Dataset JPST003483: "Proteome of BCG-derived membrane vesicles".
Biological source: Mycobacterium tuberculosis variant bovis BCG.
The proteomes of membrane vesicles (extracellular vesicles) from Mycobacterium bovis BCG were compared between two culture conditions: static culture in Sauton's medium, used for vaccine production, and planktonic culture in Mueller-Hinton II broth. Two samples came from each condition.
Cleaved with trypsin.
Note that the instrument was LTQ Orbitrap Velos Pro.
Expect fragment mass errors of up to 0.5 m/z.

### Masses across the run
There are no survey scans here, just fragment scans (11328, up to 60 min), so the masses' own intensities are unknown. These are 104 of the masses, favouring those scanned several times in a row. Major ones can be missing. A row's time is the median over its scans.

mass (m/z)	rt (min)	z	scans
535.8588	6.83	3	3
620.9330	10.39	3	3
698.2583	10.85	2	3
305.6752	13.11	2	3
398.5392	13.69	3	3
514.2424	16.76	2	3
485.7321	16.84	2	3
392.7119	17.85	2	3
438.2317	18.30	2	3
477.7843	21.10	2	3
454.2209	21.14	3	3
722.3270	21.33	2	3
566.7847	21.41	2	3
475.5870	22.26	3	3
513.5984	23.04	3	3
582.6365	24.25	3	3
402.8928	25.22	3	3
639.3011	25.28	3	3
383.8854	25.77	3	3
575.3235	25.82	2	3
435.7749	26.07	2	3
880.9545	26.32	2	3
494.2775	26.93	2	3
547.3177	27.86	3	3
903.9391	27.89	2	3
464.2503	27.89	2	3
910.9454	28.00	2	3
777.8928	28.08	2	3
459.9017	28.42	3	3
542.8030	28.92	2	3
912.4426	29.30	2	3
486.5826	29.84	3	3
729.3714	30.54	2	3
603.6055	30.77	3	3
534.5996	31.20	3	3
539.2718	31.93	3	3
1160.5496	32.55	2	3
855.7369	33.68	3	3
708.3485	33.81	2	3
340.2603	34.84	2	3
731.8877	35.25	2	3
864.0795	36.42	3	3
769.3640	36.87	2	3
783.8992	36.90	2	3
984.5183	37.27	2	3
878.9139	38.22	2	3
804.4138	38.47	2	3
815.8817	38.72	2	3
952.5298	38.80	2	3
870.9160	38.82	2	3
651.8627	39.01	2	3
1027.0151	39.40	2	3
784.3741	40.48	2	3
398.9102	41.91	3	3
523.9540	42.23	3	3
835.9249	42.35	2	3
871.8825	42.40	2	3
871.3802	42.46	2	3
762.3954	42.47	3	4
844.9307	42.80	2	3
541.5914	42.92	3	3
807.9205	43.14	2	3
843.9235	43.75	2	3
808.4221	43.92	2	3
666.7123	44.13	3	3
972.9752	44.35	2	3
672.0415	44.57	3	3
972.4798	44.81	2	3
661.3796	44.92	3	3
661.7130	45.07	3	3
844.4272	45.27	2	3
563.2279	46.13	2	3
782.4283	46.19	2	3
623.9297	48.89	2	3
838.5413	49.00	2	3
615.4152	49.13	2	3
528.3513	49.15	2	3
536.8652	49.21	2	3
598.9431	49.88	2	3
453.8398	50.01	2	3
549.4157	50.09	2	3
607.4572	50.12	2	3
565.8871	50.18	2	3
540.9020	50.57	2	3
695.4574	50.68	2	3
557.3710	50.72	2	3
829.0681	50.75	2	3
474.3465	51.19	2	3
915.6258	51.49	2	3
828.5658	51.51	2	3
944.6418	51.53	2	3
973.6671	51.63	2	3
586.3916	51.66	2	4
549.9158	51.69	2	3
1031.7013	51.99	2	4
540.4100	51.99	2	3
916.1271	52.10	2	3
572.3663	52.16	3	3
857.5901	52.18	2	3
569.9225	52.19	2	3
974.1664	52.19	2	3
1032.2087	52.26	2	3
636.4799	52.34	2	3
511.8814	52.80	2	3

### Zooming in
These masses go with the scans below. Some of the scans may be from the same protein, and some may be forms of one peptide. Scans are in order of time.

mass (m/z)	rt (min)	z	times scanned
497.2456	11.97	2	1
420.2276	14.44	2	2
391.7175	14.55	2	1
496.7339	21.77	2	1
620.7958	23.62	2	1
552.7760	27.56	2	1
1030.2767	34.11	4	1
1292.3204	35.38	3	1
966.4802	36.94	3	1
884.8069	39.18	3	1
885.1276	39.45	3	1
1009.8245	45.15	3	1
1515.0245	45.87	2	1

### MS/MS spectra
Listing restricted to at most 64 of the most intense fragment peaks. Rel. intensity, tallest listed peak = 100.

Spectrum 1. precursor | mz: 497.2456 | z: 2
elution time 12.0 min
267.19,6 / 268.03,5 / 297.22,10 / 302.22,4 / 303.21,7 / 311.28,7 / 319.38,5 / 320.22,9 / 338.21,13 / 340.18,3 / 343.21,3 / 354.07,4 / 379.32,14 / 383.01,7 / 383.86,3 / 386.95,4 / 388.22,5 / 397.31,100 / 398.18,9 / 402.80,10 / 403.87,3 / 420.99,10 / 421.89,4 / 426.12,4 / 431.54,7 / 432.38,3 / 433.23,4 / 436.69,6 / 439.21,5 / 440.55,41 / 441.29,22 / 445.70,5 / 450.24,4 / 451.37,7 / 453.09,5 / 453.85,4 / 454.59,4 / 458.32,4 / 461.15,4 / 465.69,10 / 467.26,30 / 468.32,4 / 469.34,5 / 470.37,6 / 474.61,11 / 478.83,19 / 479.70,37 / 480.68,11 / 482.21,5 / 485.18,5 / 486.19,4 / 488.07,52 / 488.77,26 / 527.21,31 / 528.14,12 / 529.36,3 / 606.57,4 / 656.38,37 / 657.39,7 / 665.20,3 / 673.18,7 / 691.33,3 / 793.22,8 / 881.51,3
Proposed sequence: ISHESHQR (prob. 0.99)
Interpreted peaks:
303.21  y2
320.22  b3-H2O
338.21  b3
397.31  y6^2+
439.21  a4
440.55  y7^2+
467.26  b4
468.32  b4 isotope
488.07  precursor-H2O^2+
527.21  y4
528.14  y4 isotope
656.38  y5
657.39  y5 isotope
691.33  b6

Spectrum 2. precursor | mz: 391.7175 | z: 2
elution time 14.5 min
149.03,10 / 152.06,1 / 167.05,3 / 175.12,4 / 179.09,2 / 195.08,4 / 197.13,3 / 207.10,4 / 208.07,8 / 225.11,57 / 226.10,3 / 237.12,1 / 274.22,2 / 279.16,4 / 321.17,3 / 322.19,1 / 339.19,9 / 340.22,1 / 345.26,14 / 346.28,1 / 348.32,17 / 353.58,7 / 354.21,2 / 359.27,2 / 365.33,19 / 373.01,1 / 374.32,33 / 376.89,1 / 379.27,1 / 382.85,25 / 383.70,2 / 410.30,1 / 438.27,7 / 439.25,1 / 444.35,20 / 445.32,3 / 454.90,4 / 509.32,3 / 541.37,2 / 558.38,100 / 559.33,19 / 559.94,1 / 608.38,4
Proposed sequence: SHNVAVR (prob. 0.99)
Interpreted peaks:
175.12  y1
197.13  a2
207.10  b2-H2O
208.07  b2-NH3
225.11  b2
274.22  y2
321.17  b3-H2O
339.19  b3
345.26  y3
348.32  y6^2+
382.85  precursor-H2O^2+
438.27  b4
439.25  b4 isotope
444.35  y4
445.32  y4 isotope
509.32  b5
558.38  y5
559.33  y5 isotope
608.38  b6

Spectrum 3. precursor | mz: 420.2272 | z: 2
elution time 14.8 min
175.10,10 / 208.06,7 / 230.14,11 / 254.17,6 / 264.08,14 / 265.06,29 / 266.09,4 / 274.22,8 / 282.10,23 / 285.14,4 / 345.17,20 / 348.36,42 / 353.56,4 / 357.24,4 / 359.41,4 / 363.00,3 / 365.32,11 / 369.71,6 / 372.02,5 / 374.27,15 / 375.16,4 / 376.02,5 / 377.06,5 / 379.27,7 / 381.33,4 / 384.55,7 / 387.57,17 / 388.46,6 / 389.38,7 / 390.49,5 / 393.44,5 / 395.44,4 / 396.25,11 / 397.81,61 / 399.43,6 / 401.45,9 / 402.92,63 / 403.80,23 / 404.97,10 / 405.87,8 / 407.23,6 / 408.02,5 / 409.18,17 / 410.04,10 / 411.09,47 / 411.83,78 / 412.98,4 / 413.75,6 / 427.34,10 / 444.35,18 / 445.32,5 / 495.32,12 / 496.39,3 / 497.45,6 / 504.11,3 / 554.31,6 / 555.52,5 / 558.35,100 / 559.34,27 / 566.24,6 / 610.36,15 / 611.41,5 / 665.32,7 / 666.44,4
Proposed sequence: [Carbamidomethyl]-SHNVAVR (prob. 0.50) or SH[Carbamidomethyl]NVAVR (prob. 0.25)
Too few site-determining ions to place the modification firmly.
Interpreted peaks, assuming the first:
175.10  y1
254.17  a2
264.08  b2-H2O
274.22  y2
282.10  b2
345.17  y3
348.36  y6^2+
396.25  b3
411.09  precursor-H2O^2+
444.35  y4
445.32  y4 isotope
495.32  b4
496.39  b4 isotope
558.35  y5
559.34  y5 isotope
566.24  b5
665.32  b6
666.44  b6 isotope

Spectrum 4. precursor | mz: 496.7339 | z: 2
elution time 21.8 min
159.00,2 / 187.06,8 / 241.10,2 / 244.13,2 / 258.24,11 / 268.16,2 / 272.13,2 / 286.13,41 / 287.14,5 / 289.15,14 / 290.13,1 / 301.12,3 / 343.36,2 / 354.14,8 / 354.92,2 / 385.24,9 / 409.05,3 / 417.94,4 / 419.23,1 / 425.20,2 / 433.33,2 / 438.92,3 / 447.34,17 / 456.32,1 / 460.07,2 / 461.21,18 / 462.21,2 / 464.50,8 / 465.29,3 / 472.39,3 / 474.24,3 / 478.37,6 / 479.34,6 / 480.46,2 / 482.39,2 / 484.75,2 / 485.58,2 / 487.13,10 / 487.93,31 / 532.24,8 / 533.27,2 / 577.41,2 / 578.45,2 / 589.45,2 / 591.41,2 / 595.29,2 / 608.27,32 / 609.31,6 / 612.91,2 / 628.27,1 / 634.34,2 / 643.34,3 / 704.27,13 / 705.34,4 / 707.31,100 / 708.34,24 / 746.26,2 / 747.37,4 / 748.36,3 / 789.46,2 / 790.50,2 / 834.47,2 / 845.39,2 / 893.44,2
Proposed sequence: VWVM[Oxidation]GDNR (prob. 0.99)
Interpreted peaks:
258.24  a2
272.13  y2-NH3
286.13  b2
289.15  y2
354.14  y6^2+
385.24  b3
447.34  y7^2+
461.21  y4
462.21  y4 isotope
487.93  precursor-H2O^2+
532.24  b4
533.27  b4 isotope
608.27  y5
609.31  y5 isotope
704.27  b6
705.34  b6 isotope
707.31  y6
708.34  y6 isotope

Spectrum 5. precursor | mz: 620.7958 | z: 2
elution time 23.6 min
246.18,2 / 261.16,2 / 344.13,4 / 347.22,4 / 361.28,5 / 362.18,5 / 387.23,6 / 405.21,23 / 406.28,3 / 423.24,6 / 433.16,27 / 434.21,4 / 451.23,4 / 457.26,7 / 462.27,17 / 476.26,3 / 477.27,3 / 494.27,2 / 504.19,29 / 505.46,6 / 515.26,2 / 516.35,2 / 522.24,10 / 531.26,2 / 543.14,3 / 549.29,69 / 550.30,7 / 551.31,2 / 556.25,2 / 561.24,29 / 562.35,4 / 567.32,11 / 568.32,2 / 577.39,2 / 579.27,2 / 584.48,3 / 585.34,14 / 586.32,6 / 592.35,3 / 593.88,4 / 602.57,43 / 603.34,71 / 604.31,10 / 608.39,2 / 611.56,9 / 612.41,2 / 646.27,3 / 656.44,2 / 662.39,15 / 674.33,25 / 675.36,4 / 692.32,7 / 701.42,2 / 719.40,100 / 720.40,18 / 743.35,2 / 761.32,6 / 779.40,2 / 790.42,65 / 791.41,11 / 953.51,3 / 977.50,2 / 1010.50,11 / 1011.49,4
Proposed sequence: ETGYAGLSDTAR (prob. 0.99)
Interpreted peaks:
246.18  y2
347.22  y3
423.24  a4
433.16  b4-H2O
451.23  b4
462.27  y4
477.27  y9^2+
494.27  a5
504.19  b5-H2O
522.24  b5
531.26  y5-H2O
549.29  y5
550.30  y5 isotope
556.25  y11^2+
561.24  b6-H2O
562.35  b6-H2O isotope
579.27  b6
611.56  precursor-H2O^2+
662.39  y6
674.33  b7-H2O
675.36  b7-H2O isotope
692.32  b7
701.42  y7-H2O
719.40  y7
720.40  y7 isotope
761.32  b8-H2O
779.40  b8
790.42  y8
791.41  y8 isotope
953.51  y9
977.50  b10-H2O
1010.50  y10
1011.49  y10 isotope

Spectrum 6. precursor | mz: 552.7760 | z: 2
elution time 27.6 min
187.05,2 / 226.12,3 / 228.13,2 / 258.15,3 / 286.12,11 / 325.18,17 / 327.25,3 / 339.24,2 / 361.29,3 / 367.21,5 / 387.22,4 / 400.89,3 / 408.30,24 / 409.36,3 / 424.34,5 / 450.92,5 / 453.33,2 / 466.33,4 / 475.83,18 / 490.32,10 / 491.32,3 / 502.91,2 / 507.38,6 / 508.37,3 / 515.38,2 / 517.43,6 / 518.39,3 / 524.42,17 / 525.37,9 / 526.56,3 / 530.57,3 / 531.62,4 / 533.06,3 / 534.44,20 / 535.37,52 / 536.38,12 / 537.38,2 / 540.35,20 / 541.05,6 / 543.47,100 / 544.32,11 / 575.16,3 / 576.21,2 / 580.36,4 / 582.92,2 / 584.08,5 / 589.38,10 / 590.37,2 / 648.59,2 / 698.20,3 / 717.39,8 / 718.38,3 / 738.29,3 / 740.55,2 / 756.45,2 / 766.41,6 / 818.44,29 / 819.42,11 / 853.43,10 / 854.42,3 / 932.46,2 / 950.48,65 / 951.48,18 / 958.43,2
Proposed sequence: GPPSWNVGYK (prob. 0.99)
Interpreted peaks:
339.24  b4
367.21  y3
466.33  y4
475.83  y8^2+
507.38  b5-H2O
524.42  y9^2+
543.47  precursor-H2O^2+
580.36  y5
738.29  b7
766.41  y6
853.43  y7
854.42  y7 isotope
932.46  y8-H2O
950.48  y8
951.48  y8 isotope
958.43  b9

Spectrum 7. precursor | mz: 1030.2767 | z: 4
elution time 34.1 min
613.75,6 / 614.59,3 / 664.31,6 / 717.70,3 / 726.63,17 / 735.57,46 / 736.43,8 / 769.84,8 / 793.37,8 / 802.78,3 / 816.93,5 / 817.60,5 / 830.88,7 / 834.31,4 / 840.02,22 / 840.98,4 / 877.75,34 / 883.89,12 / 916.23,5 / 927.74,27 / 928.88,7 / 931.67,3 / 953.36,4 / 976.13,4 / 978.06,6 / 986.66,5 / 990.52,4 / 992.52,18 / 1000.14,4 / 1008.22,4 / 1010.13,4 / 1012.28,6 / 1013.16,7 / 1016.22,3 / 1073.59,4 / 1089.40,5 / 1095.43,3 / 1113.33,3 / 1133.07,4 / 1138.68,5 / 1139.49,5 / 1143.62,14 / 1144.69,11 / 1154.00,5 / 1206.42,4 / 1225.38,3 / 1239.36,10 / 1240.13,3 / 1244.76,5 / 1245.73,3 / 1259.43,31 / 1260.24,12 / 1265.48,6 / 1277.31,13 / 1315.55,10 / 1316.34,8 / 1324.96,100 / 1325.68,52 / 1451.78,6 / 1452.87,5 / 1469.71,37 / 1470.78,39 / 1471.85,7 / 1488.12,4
Proposed sequence: N[Deamidated]KIEPQAPVDKDLYELPPEEAASIPQTPTQLSDVIDR (prob. 0.35) or NKIEPQ[Deamidated]APVDKDLYELPPEEAASIPQTPTQLSDVIDR (prob. 0.25) or NKIEPQAPVDKDLYELPPEEAASIPQ[Deamidated]TPTQLSDVIDR (prob. 0.10) or NKIEPQAPVDKDLYELPPEEAASIPQTPTQLSDVIDR with an M+1 precursor (prob. 0.10)
Interpreted peaks, assuming the first:
735.57  y13^2+
883.89  b24^3+
992.52  b27^3+
1143.62  y10
1144.69  y10 isotope
1239.36  b34^3+
1277.31  b35^3+
1315.55  b36^3+
1324.96  b24^2+
1451.78  y13-H2O
1452.87  y13-H2O isotope
1469.71  y13
1470.78  y13 isotope

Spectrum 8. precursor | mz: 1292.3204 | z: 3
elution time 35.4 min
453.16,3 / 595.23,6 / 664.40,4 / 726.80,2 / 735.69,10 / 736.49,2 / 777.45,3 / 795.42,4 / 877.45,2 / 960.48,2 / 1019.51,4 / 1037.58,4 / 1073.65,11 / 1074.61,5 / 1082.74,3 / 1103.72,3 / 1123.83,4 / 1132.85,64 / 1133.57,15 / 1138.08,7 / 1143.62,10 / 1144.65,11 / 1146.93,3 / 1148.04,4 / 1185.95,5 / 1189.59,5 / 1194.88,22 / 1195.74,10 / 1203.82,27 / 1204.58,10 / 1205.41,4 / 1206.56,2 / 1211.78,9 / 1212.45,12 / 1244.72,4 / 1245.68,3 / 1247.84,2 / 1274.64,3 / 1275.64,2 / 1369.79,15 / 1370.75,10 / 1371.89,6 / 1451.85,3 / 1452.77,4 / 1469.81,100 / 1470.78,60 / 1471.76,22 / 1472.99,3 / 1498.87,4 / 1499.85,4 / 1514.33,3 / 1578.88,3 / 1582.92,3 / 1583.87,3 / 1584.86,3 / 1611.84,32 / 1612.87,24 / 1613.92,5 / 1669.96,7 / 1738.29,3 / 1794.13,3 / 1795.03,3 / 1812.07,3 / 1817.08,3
Proposed sequence: IEPQAPVDKDLYELPPEEAASIPQTPTQLSDVIDR (prob. 0.90)
Interpreted peaks:
735.69  y13^2+
960.48  b9-H2O
1103.72  b20^2+
1132.85  y21^2+
1138.08  b21-H2O^2+
1143.62  y10
1194.88  b22-H2O^2+
1203.82  b22^2+
1211.78  y33^3+
1244.72  y11
1245.68  y11 isotope
1369.79  b12
1370.75  b12 isotope
1451.85  y13-H2O
1452.77  y13-NH3
1469.81  y13
1470.78  y13 isotope
1498.87  b13
1499.85  b13 isotope
1582.92  y14
1611.84  b14
1612.87  b14 isotope
1669.96  y15
1812.07  y17
1817.08  y33^2+

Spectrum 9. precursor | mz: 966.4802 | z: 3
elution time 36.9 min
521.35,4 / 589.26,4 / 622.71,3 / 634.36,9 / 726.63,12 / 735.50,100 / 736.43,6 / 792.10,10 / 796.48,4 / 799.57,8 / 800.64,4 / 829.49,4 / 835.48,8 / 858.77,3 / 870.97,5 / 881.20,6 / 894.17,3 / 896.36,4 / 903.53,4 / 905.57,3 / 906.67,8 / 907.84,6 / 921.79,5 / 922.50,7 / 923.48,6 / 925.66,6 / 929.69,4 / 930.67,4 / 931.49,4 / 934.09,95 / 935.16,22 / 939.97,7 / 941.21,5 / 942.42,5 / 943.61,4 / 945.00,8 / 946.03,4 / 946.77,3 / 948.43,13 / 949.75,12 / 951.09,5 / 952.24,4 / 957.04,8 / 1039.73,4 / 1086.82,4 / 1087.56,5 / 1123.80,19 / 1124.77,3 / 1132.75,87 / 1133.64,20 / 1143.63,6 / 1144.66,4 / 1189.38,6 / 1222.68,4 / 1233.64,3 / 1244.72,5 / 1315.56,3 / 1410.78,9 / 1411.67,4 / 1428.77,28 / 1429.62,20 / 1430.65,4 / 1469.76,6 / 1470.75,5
Compared with scan 8, this peptide measures about 977.52 Da lighter. Recurring here: that scan's y10, y13, y13^2+ and y21^2+. Moved by the same mass: that scan's b13 to 521.35 (b4 here), b14 to 634.36 (b5 here).
Proposed sequence: DLYELPPEEAASIPQTPTQLSDVIDR (prob. 0.90)
Interpreted peaks:
521.35  b4
634.36  b5
726.63  y13-H2O^2+
735.50  y13^2+
792.10  y14^2+
835.48  y15^2+
870.97  y16^2+
906.67  y17^2+
1123.80  y21-H2O^2+
1132.75  y21^2+
1143.63  y10
1144.66  y10 isotope
1315.56  b12
1410.78  b13-H2O
1411.67  b13-H2O isotope
1428.77  b13
1429.62  b13 isotope
1469.76  y13
1470.75  y13 isotope

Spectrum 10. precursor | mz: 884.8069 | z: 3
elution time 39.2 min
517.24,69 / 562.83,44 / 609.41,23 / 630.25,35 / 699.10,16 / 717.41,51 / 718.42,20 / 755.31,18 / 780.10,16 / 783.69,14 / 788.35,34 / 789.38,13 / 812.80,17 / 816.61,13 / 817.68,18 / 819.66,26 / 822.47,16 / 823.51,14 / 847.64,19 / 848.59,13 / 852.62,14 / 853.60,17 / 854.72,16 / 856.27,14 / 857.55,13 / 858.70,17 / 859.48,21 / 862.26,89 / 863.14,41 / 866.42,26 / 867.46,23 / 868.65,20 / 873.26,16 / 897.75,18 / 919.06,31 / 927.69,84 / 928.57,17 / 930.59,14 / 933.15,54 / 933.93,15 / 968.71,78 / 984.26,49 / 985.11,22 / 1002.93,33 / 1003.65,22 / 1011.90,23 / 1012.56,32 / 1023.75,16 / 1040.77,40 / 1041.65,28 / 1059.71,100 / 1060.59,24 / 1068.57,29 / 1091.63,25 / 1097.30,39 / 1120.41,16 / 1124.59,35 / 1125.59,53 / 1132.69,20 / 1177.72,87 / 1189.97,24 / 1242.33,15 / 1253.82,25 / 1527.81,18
Proposed sequence: AVQPVLLEIDRETEEAAASLGANGAK (prob. 0.90)
Interpreted peaks:
517.24  y6
630.25  y7
717.41  y8
718.42  y8 isotope
788.35  y9
789.38  y9 isotope
859.48  y10
862.26  b15^2+
897.75  b16^2+
930.59  y11
933.15  b17^2+
968.71  b18^2+
1011.90  b19^2+
1059.71  y12
1068.57  b20^2+
1097.30  b21^2+
1132.69  b22^2+
1177.72  y23^2+
1189.97  b23^2+
1253.82  b25^2+

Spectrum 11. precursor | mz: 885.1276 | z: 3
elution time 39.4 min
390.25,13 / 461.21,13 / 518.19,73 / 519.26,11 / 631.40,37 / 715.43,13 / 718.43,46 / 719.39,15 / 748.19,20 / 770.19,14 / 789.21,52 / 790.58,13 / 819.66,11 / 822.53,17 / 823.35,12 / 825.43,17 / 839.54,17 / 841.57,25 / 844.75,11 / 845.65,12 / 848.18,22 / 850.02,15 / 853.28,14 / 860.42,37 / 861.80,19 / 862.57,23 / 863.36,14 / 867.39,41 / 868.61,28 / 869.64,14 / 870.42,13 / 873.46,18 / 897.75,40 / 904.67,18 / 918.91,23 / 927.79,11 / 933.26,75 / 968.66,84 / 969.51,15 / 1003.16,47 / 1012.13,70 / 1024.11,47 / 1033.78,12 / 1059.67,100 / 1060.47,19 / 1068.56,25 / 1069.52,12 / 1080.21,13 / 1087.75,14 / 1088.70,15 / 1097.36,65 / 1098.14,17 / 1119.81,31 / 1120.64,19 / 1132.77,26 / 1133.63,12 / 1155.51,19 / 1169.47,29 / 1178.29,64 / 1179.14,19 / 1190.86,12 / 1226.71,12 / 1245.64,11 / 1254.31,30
Relative to scan 10, this peptide measures about 0.96 Da heavier. Shared peaks include that scan's b16^2+, b17^2+, b18^2+, b19^2+, b20^2+, b21^2+, b22^2+ and b25^2+.
Proposed sequence: AVQPVLLEIDRETEEAAASLGAN[Deamidated]GAK (prob. 0.90)
Interpreted peaks:
390.25  y4
461.21  y5
518.19  y6
519.26  y6 isotope
631.40  y7
718.43  y8
719.39  y8 isotope
789.21  y9
860.42  y10
861.80  b15^2+ or y25^3+
897.75  b16^2+
933.26  b17^2+
968.66  b18^2+
1003.16  b19-H2O^2+
1012.13  b19^2+
1059.67  b20-H2O^2+
1068.56  b20^2+
1080.21  y21^2+
1097.36  b21^2+
1132.77  b22^2+
1178.29  y23^2+
1254.31  b25^2+

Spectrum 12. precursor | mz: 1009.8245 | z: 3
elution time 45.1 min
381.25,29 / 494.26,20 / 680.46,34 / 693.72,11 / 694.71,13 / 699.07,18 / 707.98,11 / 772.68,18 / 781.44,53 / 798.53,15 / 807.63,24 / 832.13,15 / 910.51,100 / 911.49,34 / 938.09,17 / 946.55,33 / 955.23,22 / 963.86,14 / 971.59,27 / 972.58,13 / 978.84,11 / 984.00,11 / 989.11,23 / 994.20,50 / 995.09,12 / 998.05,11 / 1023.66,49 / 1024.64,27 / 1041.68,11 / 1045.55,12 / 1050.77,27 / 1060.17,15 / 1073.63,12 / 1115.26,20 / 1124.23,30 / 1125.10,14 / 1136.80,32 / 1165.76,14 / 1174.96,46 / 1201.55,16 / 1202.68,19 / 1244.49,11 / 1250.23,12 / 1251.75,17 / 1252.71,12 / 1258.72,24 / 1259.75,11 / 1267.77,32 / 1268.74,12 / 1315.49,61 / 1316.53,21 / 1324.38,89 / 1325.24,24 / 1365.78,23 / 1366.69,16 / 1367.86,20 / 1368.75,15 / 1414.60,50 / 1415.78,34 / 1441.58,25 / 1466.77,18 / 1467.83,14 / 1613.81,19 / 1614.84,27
Proposed sequence: LEADHEYLTEGGVFTNDLIETWISFK (prob. 0.99)
Interpreted peaks:
381.25  y3
494.26  y4
680.46  y5
699.07  b13-H2O^2+
707.98  b13^2+
772.68  b14-H2O^2+
781.44  y6
807.63  y13^2+
832.13  b15^2+
910.51  y7
911.49  y7 isotope
946.55  b17^2+
971.59  b8
972.58  b8 isotope
978.84  y17^2+
994.20  b18-H2O^2+
1023.66  y8
1024.64  y8 isotope
1050.77  b19-H2O^2+
1115.26  b20-H2O^2+
1124.23  b20^2+
1136.80  y9
1165.76  b21-H2O^2+
1174.96  b21^2+
1201.55  b10
1251.75  y10
1252.71  y10 isotope
1258.72  b11 or b22-H2O^2+
1267.77  b22^2+
1315.49  b12 or b23-H2O^2+
1324.38  b23^2+
1365.78  y11
1366.69  y11 isotope
1367.86  b24^2+
1414.60  b13
1415.78  b13 isotope
1441.58  b25^2+
1466.77  y12
1467.83  y12 isotope
1613.81  y13

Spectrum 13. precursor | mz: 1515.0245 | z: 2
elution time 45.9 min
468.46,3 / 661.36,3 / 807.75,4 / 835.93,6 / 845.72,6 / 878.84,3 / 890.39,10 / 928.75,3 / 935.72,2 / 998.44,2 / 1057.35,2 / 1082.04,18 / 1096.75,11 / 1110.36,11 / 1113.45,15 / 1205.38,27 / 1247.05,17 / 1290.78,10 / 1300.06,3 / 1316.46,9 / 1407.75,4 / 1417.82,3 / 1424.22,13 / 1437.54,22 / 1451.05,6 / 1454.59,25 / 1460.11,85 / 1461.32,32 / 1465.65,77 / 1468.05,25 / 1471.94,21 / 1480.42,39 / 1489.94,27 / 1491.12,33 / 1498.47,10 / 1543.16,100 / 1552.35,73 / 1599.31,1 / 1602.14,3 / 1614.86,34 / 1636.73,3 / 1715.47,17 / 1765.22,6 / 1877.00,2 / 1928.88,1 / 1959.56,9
Proposed sequence: unassigned

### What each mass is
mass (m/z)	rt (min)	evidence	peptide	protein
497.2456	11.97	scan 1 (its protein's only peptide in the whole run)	ISHESHQR	MCE associated protein (A0A045JWF3) (rests on one peptide)
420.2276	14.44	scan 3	[Carbamidomethyl]-SHNVAVR (only a guess)	lepB, if the peptide is right
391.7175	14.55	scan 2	SHNVAVR	lepB
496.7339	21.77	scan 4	VWVM[Oxidation]GDNR	lepB
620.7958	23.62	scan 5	ETGYAGLSDTAR	glnA1
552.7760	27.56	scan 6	GPPSWNVGYK	lepB
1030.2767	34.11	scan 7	N[Deamidated]KIEPQAPVDKDLYELPPEEAASIPQTPTQLSDVIDR (only a guess)	glnA1, if the peptide is right
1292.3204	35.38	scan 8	IEPQAPVDKDLYELPPEEAASIPQTPTQLSDVIDR	glnA1
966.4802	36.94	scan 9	DLYELPPEEAASIPQTPTQLSDVIDR	glnA1
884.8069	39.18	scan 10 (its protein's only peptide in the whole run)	AVQPVLLEIDRETEEAAASLGANGAK	cysT (rests on one peptide)
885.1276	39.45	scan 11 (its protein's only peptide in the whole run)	AVQPVLLEIDRETEEAAASLGAN[Deamidated]GAK	cysT (rests on one peptide)
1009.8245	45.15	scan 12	LEADHEYLTEGGVFTNDLIETWISFK	glnA1
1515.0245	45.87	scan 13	unlabelled	-

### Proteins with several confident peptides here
- Scans 2, 4 and 6: 3 peptides of Signal peptidase I (lepB, P9WKA1). These scans cover residues 134-143, 147-153 and 233-240 of its 294 residues. Scan 3 may belong here too.
- Scans 5, 8, 9 and 12: 4 peptides of Glutamine synthetase (glnA1, P9WN39). These scans cover residues 292-303 and 395-455 of its 478 residues. Scan 7 may belong here too.